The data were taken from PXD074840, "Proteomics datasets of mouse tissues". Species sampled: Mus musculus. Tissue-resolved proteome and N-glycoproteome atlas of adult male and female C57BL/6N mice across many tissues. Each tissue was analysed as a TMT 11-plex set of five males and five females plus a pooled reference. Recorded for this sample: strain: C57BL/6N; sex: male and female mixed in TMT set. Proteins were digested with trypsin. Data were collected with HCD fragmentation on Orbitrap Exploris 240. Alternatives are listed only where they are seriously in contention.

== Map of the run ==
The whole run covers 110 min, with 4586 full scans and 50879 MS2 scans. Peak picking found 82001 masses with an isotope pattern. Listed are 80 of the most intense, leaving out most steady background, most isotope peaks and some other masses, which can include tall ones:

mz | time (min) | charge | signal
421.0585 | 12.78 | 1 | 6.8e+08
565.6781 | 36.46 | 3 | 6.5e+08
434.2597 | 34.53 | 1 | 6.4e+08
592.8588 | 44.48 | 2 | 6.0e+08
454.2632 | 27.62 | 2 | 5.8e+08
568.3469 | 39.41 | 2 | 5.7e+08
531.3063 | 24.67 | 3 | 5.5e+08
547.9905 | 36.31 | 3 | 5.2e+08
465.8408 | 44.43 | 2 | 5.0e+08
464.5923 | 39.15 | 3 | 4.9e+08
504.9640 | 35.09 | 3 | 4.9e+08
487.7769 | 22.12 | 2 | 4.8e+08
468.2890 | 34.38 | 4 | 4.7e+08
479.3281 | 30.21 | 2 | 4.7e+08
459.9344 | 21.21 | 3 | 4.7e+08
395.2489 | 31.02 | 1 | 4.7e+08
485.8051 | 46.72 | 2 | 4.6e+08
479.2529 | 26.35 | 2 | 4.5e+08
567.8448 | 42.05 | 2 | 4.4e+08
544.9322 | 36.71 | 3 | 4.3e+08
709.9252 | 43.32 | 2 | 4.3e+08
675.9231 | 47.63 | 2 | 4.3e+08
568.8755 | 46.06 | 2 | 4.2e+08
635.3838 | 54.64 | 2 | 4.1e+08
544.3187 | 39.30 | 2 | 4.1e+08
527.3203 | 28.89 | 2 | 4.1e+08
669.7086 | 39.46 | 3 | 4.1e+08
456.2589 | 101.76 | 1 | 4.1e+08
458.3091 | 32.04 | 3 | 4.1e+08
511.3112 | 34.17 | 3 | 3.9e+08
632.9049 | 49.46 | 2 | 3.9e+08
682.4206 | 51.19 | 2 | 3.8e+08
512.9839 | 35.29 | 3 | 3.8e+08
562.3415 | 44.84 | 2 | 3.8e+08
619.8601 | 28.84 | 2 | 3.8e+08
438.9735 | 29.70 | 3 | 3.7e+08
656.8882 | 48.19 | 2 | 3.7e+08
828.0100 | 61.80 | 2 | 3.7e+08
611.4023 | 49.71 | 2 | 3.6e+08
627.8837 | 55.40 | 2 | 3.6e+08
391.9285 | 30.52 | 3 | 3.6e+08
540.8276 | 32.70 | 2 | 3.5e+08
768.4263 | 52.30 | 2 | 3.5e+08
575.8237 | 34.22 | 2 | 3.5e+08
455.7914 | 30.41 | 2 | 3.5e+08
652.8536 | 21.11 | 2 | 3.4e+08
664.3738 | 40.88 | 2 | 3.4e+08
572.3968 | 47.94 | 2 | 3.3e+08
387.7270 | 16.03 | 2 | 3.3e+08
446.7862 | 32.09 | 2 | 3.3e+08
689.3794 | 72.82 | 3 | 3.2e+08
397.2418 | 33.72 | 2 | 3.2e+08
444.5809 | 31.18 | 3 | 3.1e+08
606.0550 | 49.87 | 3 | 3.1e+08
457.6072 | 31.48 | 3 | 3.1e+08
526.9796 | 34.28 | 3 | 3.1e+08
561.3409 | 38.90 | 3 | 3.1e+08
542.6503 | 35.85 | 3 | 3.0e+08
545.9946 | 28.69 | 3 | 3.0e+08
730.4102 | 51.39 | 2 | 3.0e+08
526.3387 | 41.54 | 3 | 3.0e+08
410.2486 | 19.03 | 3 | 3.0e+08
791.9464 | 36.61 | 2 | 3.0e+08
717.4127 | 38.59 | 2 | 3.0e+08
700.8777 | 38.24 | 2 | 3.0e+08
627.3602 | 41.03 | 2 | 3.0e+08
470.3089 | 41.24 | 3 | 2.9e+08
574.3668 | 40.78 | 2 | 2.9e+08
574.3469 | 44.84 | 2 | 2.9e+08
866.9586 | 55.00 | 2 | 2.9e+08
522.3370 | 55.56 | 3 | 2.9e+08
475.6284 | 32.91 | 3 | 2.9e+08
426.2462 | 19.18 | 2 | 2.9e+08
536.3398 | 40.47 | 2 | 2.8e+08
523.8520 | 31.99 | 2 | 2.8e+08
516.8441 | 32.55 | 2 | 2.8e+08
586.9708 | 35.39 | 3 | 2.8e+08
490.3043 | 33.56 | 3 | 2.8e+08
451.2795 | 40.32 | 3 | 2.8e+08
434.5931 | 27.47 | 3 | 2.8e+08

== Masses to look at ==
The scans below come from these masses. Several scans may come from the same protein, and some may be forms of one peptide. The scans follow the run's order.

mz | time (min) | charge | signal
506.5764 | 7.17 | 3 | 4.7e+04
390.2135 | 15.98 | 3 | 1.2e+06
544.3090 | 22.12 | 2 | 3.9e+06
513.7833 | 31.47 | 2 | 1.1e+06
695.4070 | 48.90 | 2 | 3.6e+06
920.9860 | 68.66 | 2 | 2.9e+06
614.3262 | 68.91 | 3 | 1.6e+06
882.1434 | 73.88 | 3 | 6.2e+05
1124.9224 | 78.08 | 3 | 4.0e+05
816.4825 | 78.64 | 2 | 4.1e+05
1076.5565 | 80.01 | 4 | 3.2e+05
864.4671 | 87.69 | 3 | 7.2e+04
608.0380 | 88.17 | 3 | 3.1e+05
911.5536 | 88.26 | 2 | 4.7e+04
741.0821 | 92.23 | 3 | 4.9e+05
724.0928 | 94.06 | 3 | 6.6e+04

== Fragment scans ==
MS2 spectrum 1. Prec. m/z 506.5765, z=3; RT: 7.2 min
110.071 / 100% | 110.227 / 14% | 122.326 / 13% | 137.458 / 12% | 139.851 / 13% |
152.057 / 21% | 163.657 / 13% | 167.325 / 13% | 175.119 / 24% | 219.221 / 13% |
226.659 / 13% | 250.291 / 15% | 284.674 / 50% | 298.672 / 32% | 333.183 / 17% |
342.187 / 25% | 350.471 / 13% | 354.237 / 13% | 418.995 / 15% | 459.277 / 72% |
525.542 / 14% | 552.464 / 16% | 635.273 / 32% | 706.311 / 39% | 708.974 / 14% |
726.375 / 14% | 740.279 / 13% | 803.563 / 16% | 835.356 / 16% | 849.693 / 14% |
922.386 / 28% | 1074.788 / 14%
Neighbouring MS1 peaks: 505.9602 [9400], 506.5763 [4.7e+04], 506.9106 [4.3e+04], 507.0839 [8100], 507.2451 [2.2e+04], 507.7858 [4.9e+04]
Identified fragments: 175.119 [y(1) +R], 635.273 [y(7)], 706.311 [y(8) +A], 835.356 [y(9) +E], 922.386 [y(10) +S], 459.277 [b(3) +[+229.1629]-ATG], 298.672 [b(4)^2 +H], 342.187 [b(5)^2 +S], 333.183 [b(5)-18^2], 110.071 [imm(H)]
Top hit: [+229.1629]-ATGHSEAGSGSGDR 90%
Protein: Serine/threonine-protein kinase PAK 4 (Pak4, Q8BTW9)

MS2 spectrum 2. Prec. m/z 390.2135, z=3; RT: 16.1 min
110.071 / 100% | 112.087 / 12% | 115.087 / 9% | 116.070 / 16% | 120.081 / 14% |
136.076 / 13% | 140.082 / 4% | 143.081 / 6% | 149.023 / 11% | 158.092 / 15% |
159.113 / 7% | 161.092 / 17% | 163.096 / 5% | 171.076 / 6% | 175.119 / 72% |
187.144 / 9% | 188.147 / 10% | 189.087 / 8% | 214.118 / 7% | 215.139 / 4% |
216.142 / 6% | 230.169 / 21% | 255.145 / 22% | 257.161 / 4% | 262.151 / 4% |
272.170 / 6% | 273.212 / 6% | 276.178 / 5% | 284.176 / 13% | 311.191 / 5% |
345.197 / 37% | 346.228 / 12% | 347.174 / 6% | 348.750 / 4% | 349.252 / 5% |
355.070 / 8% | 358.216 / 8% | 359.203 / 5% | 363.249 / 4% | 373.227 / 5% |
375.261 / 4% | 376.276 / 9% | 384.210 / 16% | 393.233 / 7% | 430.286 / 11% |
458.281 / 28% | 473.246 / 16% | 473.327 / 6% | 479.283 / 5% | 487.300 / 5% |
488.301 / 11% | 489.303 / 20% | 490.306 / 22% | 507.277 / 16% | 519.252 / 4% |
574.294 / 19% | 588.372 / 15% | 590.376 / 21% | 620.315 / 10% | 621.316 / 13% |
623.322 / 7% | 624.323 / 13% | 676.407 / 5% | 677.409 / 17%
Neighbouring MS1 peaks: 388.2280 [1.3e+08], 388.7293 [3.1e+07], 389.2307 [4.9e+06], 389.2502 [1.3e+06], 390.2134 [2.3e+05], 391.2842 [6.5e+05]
Identified fragments: 175.119 [y(1) +R], 272.170 [y(2) +P], 359.203 [y(3) +S], 473.246 [y(4) +N], 574.294 [y(5) +T], 345.197 [b(1) +[+229.1629]-D], 458.281 [b(2) +L], 158.092 [y(1)-17], 255.145 [y(2)-17], 347.174 [y(6)-18^2], 430.286 [a(2)], 384.210 [p-18^3], 110.071 [imm(H)], 112.087 [imm(R-17)], 230.169 [tag ion]
Top hit: [+229.1629]-DLHTNSPR 99%
Protein: Phosphatidylserine decarboxylase proenzyme, mitochondrial (Pisd, Q8BSF4)

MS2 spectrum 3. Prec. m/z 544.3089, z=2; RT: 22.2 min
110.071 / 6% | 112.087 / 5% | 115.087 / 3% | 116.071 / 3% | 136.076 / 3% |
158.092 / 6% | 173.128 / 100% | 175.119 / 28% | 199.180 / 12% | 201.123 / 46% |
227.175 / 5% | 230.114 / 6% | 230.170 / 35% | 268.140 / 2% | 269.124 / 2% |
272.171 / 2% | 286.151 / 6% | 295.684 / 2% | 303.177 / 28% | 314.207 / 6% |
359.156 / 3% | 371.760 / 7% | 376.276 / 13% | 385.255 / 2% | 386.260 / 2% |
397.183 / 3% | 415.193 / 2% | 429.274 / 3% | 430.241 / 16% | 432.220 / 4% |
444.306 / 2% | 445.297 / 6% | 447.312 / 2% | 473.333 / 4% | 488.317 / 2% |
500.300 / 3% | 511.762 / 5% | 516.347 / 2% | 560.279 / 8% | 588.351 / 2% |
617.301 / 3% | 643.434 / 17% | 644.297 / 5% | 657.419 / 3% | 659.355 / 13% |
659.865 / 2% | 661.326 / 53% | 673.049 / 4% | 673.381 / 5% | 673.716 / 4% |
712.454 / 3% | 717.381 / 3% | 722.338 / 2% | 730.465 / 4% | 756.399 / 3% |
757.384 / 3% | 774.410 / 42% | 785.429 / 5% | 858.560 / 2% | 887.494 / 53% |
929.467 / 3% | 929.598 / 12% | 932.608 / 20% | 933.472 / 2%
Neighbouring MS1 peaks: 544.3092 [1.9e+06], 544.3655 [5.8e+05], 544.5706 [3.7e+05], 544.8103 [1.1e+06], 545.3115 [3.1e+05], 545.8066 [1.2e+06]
Identified fragments: none made
Top hit: no peptide assigned

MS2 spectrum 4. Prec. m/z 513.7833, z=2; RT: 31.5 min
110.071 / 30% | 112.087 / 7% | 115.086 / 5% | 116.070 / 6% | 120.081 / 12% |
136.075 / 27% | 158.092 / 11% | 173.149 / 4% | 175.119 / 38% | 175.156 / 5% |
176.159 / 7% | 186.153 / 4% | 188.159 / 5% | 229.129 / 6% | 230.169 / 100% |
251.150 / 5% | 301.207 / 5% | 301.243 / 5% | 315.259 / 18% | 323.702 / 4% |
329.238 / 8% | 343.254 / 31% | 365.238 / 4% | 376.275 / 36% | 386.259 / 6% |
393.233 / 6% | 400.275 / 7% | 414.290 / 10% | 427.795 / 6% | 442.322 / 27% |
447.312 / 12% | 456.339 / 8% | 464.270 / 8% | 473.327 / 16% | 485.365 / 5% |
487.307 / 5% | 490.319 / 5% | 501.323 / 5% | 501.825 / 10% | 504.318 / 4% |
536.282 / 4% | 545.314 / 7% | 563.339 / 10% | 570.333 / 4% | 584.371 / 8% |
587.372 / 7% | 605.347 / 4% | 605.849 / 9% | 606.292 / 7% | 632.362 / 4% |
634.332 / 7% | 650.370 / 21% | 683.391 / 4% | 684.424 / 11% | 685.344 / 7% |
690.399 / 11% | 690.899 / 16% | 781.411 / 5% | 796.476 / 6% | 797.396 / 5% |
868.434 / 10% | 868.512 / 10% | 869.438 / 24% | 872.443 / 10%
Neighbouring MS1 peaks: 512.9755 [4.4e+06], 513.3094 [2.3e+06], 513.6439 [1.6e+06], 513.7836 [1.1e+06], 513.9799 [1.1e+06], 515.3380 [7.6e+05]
Identified fragments: 175.119 [y(1) +R], 634.332 [y(6)], 393.233 [b(1) +[+229.1629]-Y], 464.270 [b(2) +A], 563.339 [b(3) +V], 650.370 [b(4) +S], 781.411 [b(5) +M], 158.092 [y(1)-17], 229.129 [y(2)-17], 632.362 [b(4)-18], 365.238 [a(1)], 112.087 [imm(R-17)], 136.075 [imm(Y)], 230.169 [tag ion]
Top hit: [+229.1629]-YAVSMAR 99%
Protein: Plastin-3 (Pls3, Q99K51)

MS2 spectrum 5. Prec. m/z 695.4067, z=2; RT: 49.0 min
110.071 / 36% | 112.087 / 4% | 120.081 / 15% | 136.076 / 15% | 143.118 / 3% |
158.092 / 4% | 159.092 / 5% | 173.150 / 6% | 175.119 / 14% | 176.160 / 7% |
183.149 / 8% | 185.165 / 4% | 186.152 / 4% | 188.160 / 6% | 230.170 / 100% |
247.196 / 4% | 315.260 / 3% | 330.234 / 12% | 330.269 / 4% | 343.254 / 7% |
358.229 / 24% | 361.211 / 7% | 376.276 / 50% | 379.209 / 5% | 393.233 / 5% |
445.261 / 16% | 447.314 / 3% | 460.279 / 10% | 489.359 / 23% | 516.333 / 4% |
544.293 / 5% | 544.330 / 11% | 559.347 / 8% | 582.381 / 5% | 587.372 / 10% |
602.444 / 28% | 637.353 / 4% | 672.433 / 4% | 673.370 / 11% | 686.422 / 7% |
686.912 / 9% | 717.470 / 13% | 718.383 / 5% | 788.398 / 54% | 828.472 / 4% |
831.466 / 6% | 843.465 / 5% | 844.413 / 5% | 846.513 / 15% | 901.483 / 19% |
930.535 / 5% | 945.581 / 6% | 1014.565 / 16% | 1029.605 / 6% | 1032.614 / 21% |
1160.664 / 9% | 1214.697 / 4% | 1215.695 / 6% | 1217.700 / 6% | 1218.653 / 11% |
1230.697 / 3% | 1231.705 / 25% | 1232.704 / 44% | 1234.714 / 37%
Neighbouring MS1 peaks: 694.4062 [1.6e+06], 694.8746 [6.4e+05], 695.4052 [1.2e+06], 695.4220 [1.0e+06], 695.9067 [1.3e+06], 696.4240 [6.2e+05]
Identified fragments: 175.119 [y(1) +R], 718.383 [y(7)], 831.466 [y(8) +L], 930.535 [y(9) +V], 1029.605 [y(10) +V], 361.211 [b(1) +[+229.1629]-M], 460.279 [b(2) +V], 559.347 [b(3) +V], 672.433 [b(4) +L], 1215.695 [b(10)], 158.092 [y(1)-17], 112.087 [imm(R-17)], 230.170 [tag ion]
Top hit: [+229.1629]-MVVLGSSALQR 70%
Protein: NADH-ubiquinone oxidoreductase 75 kDa subunit, mitochondrial (Ndufs1, Q91VD9), if the peptide is right

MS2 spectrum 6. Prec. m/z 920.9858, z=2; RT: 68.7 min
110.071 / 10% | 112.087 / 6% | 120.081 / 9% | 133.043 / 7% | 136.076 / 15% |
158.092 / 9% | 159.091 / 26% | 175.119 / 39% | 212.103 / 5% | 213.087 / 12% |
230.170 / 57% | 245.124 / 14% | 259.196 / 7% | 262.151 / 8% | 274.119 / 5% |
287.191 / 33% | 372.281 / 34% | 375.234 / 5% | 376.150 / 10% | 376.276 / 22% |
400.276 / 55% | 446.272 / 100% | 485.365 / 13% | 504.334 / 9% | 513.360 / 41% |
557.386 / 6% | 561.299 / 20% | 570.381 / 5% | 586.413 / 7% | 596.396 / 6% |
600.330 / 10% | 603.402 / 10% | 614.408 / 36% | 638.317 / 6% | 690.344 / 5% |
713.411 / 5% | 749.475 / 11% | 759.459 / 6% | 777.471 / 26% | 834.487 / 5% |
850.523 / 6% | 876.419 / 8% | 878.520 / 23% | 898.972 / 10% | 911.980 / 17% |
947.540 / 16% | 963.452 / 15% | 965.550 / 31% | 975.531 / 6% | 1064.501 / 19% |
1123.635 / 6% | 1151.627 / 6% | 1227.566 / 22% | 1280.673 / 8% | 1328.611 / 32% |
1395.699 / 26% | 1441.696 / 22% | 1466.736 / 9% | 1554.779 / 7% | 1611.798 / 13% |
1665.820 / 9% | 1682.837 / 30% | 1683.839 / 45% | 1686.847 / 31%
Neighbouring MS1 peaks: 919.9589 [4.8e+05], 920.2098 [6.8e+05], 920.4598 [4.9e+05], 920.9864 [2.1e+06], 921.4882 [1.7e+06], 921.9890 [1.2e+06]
Identified fragments: 175.119 [y(1) +R], 262.151 [y(2) +S], 375.234 [y(3) +L], 446.272 [y(4) +A], 561.299 [y(5) +D], 690.344 [y(6) +E], 876.419 [y(7) +W], 963.452 [y(8) +S], 1064.501 [y(9) +T], 1227.566 [y(10) +Y], 1328.611 [y(11) +T], 1441.696 [y(12) +L], 1554.779 [y(13) +L], 287.191 [b(1) +[+229.1629]-G], 400.276 [b(2) +L], 513.360 [b(3) +L], 614.408 [b(4) +T], 777.471 [b(5) +Y], 878.520 [b(6) +T], 965.550 [b(7) +S], 1151.627 [b(8) +W], 1280.673 [b(9) +E], 1395.699 [b(10) +D], 1466.736 [b(11) +A], 158.092 [y(1)-17], 245.124 [y(2)-17], 596.396 [b(4)-18], 759.459 [b(5)-18], 947.540 [b(7)-18], 259.196 [a(1)], 372.281 [a(2)], 485.365 [a(3)], 586.413 [a(4)], 749.475 [a(5)], 850.523 [a(6)], 1123.635 [a(8)], 911.980 [p-18^2], 274.119 [internal SW], 112.087 [imm(R-17)], 136.076 [imm(Y)], 159.091 [imm(W)], 230.170 [tag ion]
Top hit: [+229.1629]-GLLTYTSWEDALSR 99%
Protein: NADH-ubiquinone oxidoreductase 75 kDa subunit, mitochondrial (Ndufs1, Q91VD9)

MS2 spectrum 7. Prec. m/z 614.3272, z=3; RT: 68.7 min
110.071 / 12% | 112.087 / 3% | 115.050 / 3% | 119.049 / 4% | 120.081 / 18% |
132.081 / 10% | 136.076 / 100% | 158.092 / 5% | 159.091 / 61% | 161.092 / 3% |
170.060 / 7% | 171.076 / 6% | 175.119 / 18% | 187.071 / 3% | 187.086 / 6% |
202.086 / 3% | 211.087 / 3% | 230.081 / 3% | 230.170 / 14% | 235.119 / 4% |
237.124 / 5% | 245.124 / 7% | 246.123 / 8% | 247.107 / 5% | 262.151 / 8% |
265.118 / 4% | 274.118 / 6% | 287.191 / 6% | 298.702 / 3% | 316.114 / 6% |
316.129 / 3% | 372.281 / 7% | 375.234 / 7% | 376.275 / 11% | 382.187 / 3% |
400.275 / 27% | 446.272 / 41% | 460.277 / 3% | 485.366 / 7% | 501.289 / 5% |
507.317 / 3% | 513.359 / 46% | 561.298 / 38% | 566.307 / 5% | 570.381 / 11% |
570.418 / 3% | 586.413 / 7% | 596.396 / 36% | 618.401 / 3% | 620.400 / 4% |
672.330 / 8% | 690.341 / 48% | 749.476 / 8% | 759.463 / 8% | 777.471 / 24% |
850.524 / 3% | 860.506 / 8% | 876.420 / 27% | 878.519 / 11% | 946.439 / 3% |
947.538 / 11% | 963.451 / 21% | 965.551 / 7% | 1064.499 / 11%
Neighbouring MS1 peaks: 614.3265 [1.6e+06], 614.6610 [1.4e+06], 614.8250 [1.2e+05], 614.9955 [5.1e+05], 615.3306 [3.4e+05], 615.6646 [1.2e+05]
Same neutral mass as scan 6, at another charge and at about the same time. Shared peaks include that scan's y(2), y(3), y(4), y(5), y(6), y(7), y(8) and y(9).
Identified fragments: 175.119 [y(1) +R], 262.151 [y(2) +S], 375.234 [y(3) +L], 446.272 [y(4) +A], 561.298 [y(5) +D], 690.341 [y(6) +E], 876.420 [y(7) +W], 963.451 [y(8) +S], 1064.499 [y(9) +T], 287.191 [b(1) +[+229.1629]-G], 400.275 [b(2) +L], 513.359 [b(3) +L], 777.471 [b(5) +TY], 878.519 [b(6) +T], 965.551 [b(7) +S], 158.092 [y(1)-17], 245.124 [y(2)-17], 672.330 [y(6)-18], 596.396 [b(4)-18], 759.463 [b(5)-18], 860.506 [b(6)-18], 947.538 [b(7)-18], 372.281 [a(2)], 485.366 [a(3)], 749.476 [a(5)], 850.524 [a(6)], 187.071 [internal DA], 237.124 [internal TY-28], 246.123 [internal SW-28], 247.107 [internal TY-18], 265.118 [internal TY], 274.118 [internal SW], 316.114 [internal EDA], 316.129 [internal WE], 112.087 [imm(R-17)], 136.076 [imm(Y)], 159.091 [imm(W)], 230.170 [tag ion]
Top hit: [+229.1629]-GLLTYTSWEDALSR 99%
Protein: NADH-ubiquinone oxidoreductase 75 kDa subunit, mitochondrial (Ndufs1, Q91VD9)

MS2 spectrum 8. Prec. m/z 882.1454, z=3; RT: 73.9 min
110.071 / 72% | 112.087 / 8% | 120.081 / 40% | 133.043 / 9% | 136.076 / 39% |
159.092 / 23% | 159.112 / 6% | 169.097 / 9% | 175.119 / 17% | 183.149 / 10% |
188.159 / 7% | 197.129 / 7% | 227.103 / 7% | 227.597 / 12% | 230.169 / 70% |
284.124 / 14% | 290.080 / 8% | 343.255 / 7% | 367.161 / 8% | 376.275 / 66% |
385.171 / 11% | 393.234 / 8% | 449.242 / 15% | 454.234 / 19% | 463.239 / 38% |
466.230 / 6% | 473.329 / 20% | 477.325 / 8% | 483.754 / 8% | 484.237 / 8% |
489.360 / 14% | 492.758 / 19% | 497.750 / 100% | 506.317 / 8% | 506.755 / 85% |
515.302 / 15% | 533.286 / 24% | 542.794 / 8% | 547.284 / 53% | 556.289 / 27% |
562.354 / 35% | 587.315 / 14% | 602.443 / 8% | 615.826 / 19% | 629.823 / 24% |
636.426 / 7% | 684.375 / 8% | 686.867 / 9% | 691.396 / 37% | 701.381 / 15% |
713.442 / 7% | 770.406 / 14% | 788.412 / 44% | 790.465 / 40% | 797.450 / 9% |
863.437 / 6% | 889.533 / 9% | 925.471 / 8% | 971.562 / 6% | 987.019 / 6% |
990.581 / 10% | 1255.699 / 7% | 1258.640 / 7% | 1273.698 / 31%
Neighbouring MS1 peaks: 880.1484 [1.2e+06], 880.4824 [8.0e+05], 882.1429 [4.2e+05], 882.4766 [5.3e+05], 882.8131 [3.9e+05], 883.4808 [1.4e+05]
Identified fragments: 376.275 [y(1) +K[+229.1629]], 562.354 [y(2) +W], 691.396 [y(3) +E], 790.465 [y(4) +V], 889.533 [y(5) +V], 990.581 [y(6) +T], 1273.698 [y(9) +PAD], 515.302 [b(3) +[+229.1629]-DGL], 701.381 [b(4) +W], 788.412 [b(5) +S], 925.471 [b(6) +H], 463.239 [b(6)^2], 506.755 [b(7)^2 +S], 556.289 [b(8)^2 +V], 1258.640 [b(9) +F], 629.823 [b(9)^2], 770.406 [b(12)^2 +LPA], 454.234 [b(6)-18^2], 497.750 [b(7)-18^2], 547.284 [b(8)-18^2], 169.097 [internal PA], 284.124 [internal PAD], 385.171 [internal PADT], 484.237 [internal PADTV], 110.071 [imm(H)], 120.081 [imm(F)], 159.092 [imm(W)], 230.169 [tag ion]
Top hit: [+229.1629]-DGLWSHSVFLPADTVVEWK[+229.1629] 99%
Protein: Starch-binding domain-containing protein 1 (Stbd1, Q8C7E7)

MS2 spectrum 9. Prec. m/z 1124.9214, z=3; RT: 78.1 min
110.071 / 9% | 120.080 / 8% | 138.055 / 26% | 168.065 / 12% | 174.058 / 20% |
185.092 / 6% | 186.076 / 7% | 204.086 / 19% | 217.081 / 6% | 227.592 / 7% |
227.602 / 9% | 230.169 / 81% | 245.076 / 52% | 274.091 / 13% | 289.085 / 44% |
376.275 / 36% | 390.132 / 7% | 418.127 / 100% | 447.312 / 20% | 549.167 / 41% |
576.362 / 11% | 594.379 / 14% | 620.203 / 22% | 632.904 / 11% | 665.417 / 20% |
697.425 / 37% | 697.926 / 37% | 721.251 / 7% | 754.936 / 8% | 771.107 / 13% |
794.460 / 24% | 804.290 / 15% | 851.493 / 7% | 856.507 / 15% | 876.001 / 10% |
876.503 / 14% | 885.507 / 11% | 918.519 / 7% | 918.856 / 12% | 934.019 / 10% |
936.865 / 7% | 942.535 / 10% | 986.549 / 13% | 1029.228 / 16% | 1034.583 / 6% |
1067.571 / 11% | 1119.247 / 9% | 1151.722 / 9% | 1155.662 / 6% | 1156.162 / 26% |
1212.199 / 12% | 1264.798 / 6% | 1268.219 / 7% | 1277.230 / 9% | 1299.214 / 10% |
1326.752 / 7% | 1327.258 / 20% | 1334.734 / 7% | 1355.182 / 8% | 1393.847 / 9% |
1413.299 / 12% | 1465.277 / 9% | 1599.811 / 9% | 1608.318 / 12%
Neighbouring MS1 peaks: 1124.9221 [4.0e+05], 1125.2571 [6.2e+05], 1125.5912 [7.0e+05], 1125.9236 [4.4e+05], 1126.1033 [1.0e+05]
Identified fragments: 376.275 [y(1) +K[+229.1629]], 447.312 [y(2) +A], 594.379 [y(3) +F], 665.417 [y(4) +A], 794.460 [y(5) +E], 1151.722 [y(6) +K[+229.1629]], 576.362 [y(6)^2], 1264.798 [y(7) +L], 632.904 [y(7)^2], 1393.847 [y(8) +E], 697.425 [y(8)^2], 754.936 [y(9)^2 +D], 876.001 [y(11)^2 +EL], 1155.662 [y(14)^2 +SK[+229.1629]D], 1212.199 [y(15)^2 +I], 1326.752 [y(17)^2 +TQ], 174.058 [b(1) +[+42.0106]-M], 289.085 [b(2) +D], 418.127 [b(3) +E], 549.167 [b(4) +M], 620.203 [b(5) +A], 721.251 [b(6) +T], 804.290 [b(7)-18], 390.132 [a(3)], 1119.247 [p-17^3], 217.081 [internal DE-28], 245.076 [internal DE], 120.080 [imm(F)], 230.169 [tag ion], 697.926 [y(8)^2 13C], 876.503 [y(11)^2 13C], 1327.258 [y(17)^2 13C]
Top hit: [+42.0106]-MDEMATTQISK[+229.1629]DELDELK[+229.1629]EAFAK[+229.1629] 99%
Protein: Plastin-3 (Pls3, Q99K51)

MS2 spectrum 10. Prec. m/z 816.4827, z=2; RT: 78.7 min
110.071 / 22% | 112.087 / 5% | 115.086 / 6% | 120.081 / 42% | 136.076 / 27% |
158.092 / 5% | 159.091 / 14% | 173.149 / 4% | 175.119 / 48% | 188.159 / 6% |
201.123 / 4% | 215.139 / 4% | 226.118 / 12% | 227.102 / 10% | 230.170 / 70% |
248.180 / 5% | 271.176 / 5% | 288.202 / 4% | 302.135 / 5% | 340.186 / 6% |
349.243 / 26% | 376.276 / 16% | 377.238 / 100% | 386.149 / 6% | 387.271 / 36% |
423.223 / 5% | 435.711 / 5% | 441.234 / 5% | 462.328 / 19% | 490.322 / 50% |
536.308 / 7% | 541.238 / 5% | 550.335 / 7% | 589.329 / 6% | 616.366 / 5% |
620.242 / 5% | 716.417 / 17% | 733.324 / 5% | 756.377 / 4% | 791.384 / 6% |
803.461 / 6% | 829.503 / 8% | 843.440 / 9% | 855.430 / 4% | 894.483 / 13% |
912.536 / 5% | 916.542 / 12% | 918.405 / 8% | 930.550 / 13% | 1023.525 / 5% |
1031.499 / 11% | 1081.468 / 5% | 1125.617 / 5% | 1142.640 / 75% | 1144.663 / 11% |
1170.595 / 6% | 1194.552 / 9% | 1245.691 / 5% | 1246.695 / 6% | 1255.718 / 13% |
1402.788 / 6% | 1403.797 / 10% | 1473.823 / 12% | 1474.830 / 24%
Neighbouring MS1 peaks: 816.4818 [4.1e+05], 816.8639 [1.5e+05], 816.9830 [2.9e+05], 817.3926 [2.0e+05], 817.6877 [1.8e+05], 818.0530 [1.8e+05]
Identified fragments: 175.119 [y(1) +R], 288.202 [y(2) +L], 387.271 [y(3) +V], 589.329 [y(5) +SD], 803.461 [y(7) +TI], 916.542 [y(8) +I], 1142.640 [y(10) +PE], 1255.718 [y(11) +I], 377.238 [b(1) +[+229.1629]-F], 490.322 [b(2) +I], 716.417 [b(4) +PE], 829.503 [b(5) +I], 930.550 [b(6) +T], 1245.691 [b(9) +ISD], 158.092 [y(1)-17], 271.176 [y(2)-17], 1125.617 [y(10)-17], 912.536 [b(6)-18], 349.243 [a(1)], 462.328 [a(2)], 201.123 [internal IS], 215.139 [internal IT], 227.102 [internal PE], 302.135 [internal SDV], 340.186 [internal IPE], 441.234 [internal PEIT], 112.087 [imm(R-17)], 120.081 [imm(F)], 230.170 [tag ion], 1246.695 [b(9) 13C]
Top hit: [+229.1629]-FIPEITISDVLR 99%
Protein: L-2-hydroxyglutarate dehydrogenase, mitochondrial (L2hgdh, Q91YP0)

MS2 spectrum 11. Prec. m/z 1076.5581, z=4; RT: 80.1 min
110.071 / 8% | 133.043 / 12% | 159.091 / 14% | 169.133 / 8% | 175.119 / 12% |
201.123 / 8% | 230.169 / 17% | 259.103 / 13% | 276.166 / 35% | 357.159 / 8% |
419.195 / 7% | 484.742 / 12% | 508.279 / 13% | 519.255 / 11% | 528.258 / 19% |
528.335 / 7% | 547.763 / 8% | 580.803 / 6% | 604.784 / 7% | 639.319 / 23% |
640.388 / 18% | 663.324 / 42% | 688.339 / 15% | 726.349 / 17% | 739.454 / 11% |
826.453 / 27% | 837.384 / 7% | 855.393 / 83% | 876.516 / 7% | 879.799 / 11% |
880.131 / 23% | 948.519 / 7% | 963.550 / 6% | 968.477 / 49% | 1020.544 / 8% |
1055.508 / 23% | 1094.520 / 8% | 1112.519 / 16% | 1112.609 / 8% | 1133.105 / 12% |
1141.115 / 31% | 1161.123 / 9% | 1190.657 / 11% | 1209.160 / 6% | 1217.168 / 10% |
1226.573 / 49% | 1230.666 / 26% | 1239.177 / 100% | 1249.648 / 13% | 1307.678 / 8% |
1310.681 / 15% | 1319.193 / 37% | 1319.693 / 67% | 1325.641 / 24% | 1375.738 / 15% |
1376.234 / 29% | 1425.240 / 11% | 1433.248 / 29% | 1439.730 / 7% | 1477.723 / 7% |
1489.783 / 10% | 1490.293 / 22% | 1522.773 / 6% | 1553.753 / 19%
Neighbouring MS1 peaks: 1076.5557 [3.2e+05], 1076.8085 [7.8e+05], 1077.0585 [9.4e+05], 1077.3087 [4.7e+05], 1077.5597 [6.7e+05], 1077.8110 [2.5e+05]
Identified fragments: 175.119 [y(1) +R], 276.166 [y(2) +T], 688.339 [y(5) +PWE], 1020.544 [y(15)^2], 1112.609 [y(17)^2 +AL], 1141.115 [y(18)^2 +G], 1190.657 [y(19)^2 +V], 1239.177 [y(20)^2 +P], 826.453 [y(20)^3], 1319.193 [y(21)^2 +C[+57.0215]], 879.799 [y(21)^3], 1375.738 [y(22)^2 +I], 1433.248 [y(23)^2 +D], 1489.783 [y(24)^2 +I], 508.279 [b(2) +[+229.1629]-MF], 639.319 [b(3) +M], 726.349 [b(4) +S], 855.393 [b(5) +E], 968.477 [b(6) +L], 1055.508 [b(7) +S], 1226.573 [b(9) +GN], 1325.641 [b(10) +V], 1553.753 [b(12) +ID], 1477.723 [y(12)-17], 1230.666 [y(20)-17^2], 1310.681 [y(21)-17^2], 837.384 [b(5)-18], 1094.520 [b(8)-18], 201.123 [internal LS], 259.103 [internal SGN], 357.159 [internal C[+57.0215]PV], 133.043 [imm(C(cam))], 159.091 [imm(W)], 230.169 [tag ion], 880.131 [y(21)^3 13C], 1319.693 [y(21)^2 13C], 1376.234 [y(22)^2 13C], 1490.293 [y(24)^2 13C]
Top hit: [+229.1629]-MFMSELSGNVIDIC[+57.0215]PVGALTSK[+229.1629]PYAFTARPWETR 99%
Protein: NADH-ubiquinone oxidoreductase 75 kDa subunit, mitochondrial (Ndufs1, Q91VD9)

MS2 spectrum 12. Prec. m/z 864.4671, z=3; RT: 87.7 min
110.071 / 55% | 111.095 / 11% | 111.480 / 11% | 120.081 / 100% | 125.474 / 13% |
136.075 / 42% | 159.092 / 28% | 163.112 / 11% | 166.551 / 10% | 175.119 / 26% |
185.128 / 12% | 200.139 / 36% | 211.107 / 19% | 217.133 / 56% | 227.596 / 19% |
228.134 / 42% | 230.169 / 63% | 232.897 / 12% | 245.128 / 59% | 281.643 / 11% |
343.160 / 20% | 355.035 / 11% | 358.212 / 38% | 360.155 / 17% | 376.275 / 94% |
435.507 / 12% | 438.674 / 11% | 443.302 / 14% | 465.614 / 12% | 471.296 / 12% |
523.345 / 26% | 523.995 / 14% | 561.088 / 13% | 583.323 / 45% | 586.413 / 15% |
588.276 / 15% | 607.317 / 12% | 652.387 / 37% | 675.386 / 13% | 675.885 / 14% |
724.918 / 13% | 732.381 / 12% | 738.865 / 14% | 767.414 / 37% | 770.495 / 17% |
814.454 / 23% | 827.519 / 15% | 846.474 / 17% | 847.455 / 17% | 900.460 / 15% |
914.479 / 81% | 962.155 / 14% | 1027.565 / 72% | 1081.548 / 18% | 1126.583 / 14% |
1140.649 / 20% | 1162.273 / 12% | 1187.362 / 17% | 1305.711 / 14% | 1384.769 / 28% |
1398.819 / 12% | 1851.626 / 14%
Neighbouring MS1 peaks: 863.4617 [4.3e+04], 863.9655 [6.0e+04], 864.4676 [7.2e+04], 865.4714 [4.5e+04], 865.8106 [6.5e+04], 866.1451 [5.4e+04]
Identified fragments: none made
Top hit: not identified

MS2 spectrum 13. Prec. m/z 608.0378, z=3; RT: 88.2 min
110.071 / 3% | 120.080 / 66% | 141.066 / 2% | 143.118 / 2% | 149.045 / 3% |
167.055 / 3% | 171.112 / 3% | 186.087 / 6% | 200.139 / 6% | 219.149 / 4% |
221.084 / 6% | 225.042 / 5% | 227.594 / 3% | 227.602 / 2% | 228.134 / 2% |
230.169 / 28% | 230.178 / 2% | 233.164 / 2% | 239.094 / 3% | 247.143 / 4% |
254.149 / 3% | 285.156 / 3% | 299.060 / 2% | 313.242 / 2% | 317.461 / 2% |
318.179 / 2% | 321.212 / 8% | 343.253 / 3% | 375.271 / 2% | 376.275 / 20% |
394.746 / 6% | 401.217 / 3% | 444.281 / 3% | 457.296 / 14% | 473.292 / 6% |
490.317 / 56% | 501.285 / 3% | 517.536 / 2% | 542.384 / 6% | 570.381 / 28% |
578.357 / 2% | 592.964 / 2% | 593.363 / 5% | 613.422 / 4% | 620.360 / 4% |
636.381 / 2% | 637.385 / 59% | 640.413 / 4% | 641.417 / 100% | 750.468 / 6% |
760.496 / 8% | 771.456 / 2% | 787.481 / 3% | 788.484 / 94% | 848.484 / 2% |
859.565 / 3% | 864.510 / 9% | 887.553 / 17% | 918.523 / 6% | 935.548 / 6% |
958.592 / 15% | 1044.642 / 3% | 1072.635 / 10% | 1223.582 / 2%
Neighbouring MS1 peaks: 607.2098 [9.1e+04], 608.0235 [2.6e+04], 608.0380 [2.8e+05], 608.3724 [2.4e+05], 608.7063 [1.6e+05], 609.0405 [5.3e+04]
Identified fragments: 376.275 [y(1) +K[+229.1629]], 490.317 [y(2) +N], 637.385 [y(3) +F], 750.468 [y(4) +L], 864.510 [y(5) +N], 935.548 [y(6) +A], 343.253 [b(1) +[+229.1629]-L], 457.296 [b(2) +N], 570.381 [b(3) +L], 641.417 [b(4) +A], 788.484 [b(5) +F], 887.553 [b(6) +V], 958.592 [b(7) +A], 1072.635 [b(8) +N], 473.292 [y(2)-17], 620.360 [y(3)-17], 918.523 [y(6)-17], 771.456 [b(5)-17], 542.384 [a(3)], 613.422 [a(4)], 1044.642 [a(8)], 143.118 [internal VA-28], 171.112 [internal VA], 186.087 [internal AN], 200.139 [internal NL-28], 219.149 [internal FV-28], 228.134 [internal NL], 247.143 [internal FV], 285.156 [internal VAN], 318.179 [internal AFV], 120.080 [imm(F)], 230.169 [tag ion]
Top hit: [+229.1629]-LNLAFVANLFNK[+229.1629] 99%
Protein: Plastin-3 (Pls3, Q99K51)

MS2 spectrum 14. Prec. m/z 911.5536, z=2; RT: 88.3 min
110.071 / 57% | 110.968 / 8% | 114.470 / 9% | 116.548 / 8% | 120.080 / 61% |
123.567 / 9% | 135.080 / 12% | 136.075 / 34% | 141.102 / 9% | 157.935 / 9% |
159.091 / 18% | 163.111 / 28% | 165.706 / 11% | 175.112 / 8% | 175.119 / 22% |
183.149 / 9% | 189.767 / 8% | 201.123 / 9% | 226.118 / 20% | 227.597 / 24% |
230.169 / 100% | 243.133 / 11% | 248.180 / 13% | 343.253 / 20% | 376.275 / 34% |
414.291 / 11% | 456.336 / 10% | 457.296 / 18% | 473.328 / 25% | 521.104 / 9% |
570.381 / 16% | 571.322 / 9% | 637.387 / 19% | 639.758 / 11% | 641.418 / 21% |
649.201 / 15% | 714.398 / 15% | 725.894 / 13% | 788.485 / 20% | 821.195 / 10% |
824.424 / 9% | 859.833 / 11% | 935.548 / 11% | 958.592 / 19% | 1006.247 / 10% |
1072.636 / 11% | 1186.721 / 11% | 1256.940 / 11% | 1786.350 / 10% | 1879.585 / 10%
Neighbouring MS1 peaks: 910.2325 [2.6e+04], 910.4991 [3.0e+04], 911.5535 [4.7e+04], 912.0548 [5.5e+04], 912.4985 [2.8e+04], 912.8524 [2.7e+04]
The same neutral mass as scan 13, in a different charge state and at about the same time. Shared peaks include that scan's b(3), b(4), b(5), b(7), b(8), y(1), y(3) and y(6).
Identified fragments: 376.275 [y(1) +K[+229.1629]], 637.387 [y(3) +FN], 935.548 [y(6) +ANL], 343.253 [b(1) +[+229.1629]-L], 457.296 [b(2) +N], 570.381 [b(3) +L], 641.418 [b(4) +A], 788.485 [b(5) +F], 958.592 [b(7) +VA], 1072.636 [b(8) +N], 120.080 [imm(F)], 230.169 [tag ion]
Top hit: [+229.1629]-LNLAFVANLFNK[+229.1629] 99%
Protein: Plastin-3 (Pls3, Q99K51)

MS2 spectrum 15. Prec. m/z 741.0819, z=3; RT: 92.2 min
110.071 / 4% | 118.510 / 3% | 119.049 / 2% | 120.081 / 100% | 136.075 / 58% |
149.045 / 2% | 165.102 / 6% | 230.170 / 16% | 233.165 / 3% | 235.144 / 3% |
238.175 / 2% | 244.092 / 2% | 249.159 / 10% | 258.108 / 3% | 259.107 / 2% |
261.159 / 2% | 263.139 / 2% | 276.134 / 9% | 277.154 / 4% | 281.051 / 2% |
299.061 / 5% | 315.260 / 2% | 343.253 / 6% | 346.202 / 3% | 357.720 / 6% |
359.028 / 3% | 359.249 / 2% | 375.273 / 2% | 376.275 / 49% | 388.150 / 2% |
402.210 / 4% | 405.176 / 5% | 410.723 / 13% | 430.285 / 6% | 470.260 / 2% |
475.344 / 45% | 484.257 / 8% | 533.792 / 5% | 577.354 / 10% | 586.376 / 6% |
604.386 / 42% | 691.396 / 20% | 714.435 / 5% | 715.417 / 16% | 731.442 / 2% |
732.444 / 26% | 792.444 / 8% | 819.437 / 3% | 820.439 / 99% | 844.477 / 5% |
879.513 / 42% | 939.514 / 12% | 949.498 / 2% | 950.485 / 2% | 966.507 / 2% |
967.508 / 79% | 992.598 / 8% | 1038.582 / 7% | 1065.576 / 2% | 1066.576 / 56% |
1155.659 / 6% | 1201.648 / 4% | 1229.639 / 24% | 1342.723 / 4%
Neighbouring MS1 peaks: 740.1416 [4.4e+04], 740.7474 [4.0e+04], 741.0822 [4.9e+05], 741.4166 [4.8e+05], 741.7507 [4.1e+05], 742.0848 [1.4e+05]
Identified fragments: 376.275 [y(1) +K[+229.1629]], 475.344 [y(2) +V], 238.175 [y(2)^2], 604.386 [y(3) +E], 732.444 [y(4) +Q], 879.513 [y(5) +F], 992.598 [y(6) +I], 1155.659 [y(7) +Y], 343.253 [b(1) +[+229.1629]-I], 430.285 [b(2) +S], 577.354 [b(3) +F], 691.396 [b(4) +N], 820.439 [b(5) +E], 967.508 [b(6) +F], 1066.576 [b(7) +V], 1229.639 [b(8) +Y], 1342.723 [b(9) +I], 359.249 [y(1)-17], 586.376 [y(3)-18], 714.435 [y(4)-18], 715.417 [y(4)-17], 357.720 [y(4)-18^2], 949.498 [b(6)-18], 950.485 [b(6)-17], 315.260 [a(1)], 792.444 [a(5)], 939.514 [a(6)], 1038.582 [a(7)], 1201.648 [a(8)], 233.165 [internal IF-28], 235.144 [internal VY-28], 244.092 [internal NE], 249.159 [internal YI-28], 258.108 [internal QE], 261.159 [internal IF], 263.139 [internal VY], 276.134 [internal FQ], 277.154 [internal YI], 405.176 [internal FQE], 120.081 [imm(F)], 136.075 [imm(Y)], 230.170 [tag ion]
Top hit: [+229.1629]-ISFNEFVYIFQEVK[+229.1629] 99%
Protein: Plastin-3 (Pls3, Q99K51)

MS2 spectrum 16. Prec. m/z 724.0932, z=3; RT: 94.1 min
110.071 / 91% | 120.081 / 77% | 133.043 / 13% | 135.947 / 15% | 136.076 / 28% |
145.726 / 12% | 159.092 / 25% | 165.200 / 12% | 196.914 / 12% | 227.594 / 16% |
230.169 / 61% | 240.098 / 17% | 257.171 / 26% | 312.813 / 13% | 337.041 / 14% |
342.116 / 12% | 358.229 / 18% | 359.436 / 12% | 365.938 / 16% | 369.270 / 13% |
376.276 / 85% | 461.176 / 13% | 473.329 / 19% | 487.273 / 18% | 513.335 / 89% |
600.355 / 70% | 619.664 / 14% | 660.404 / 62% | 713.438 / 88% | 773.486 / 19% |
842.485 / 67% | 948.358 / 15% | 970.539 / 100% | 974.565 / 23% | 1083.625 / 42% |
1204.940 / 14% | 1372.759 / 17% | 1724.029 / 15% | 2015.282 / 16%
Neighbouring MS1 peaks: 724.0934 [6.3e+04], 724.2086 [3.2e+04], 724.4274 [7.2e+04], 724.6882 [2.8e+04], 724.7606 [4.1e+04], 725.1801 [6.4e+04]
Identified fragments: 376.276 [y(1) +K[+229.1629]], 513.335 [y(2) +H], 257.171 [y(2)^2], 660.404 [y(3) +F], 773.486 [y(4) +I], 974.565 [y(6) +SN], 358.229 [b(1) +[+229.1629]-Q], 487.273 [b(2) +E], 600.355 [b(3) +I], 713.438 [b(4) +I], 842.485 [b(5) +E], 970.539 [b(6) +Q], 1083.625 [b(7) +L], 110.071 [imm(H)], 120.081 [imm(F)], 230.169 [tag ion]
Top hit: [+229.1629]-QEIIEQLLSNIFHK[+229.1629] 99%
Protein: Serine/threonine-protein phosphatase 6 regulatory subunit 3 (Ppp6r3, Q922D4)

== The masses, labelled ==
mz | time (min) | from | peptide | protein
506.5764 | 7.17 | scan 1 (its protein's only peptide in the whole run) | [+229.1629]-ATGHSEAGSGSGDR | Pak4 (rests on one peptide)
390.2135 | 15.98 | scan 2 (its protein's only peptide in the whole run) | [+229.1629]-DLHTNSPR | Pisd (rests on one peptide)
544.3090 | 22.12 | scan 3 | unlabelled | -
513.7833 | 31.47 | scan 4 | [+229.1629]-YAVSMAR | Pls3
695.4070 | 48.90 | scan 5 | [+229.1629]-MVVLGSSALQR (uncertain) | Ndufs1, if the peptide is right
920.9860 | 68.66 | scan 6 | [+229.1629]-GLLTYTSWEDALSR | Ndufs1
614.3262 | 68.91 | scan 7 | [+229.1629]-GLLTYTSWEDALSR | Ndufs1
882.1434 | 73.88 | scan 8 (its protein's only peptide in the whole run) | [+229.1629]-DGLWSHSVFLPADTVVEWK[+229.1629] | Stbd1 (rests on one peptide)
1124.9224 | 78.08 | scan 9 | [+42.0106]-MDEMATTQISK[+229.1629]DELDELK[+229.1629]EAFAK[+229.1629] | Pls3
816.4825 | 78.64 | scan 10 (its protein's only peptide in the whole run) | [+229.1629]-FIPEITISDVLR | L2hgdh (rests on one peptide)
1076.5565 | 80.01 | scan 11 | [+229.1629]-MFMSELSGNVIDIC[+57.0215]PVGALTSK[+229.1629]PYAFTARPWETR | Ndufs1
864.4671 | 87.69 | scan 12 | unlabelled | -
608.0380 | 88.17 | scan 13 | [+229.1629]-LNLAFVANLFNK[+229.1629] | Pls3
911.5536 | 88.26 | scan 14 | [+229.1629]-LNLAFVANLFNK[+229.1629] | Pls3
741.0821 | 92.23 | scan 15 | [+229.1629]-ISFNEFVYIFQEVK[+229.1629] | Pls3
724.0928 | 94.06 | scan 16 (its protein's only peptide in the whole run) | [+229.1629]-QEIIEQLLSNIFHK[+229.1629] | Ppp6r3 (rests on one peptide)

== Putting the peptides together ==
- Scans 4, 9, 13, 14 and 15: 4 peptides of Plastin-3 (Pls3, Q99K51). These scans cover residues 1-23, 72-85, 365-376 and 588-594 of its 630 residues.
- Scans 6, 7 and 11: 2 peptides of NADH-ubiquinone oxidoreductase 75 kDa subunit, mitochondrial (Ndufs1, Q91VD9). These scans cover residues 213-246 and 312-325 of its 727 residues. Scan 5 may belong here too.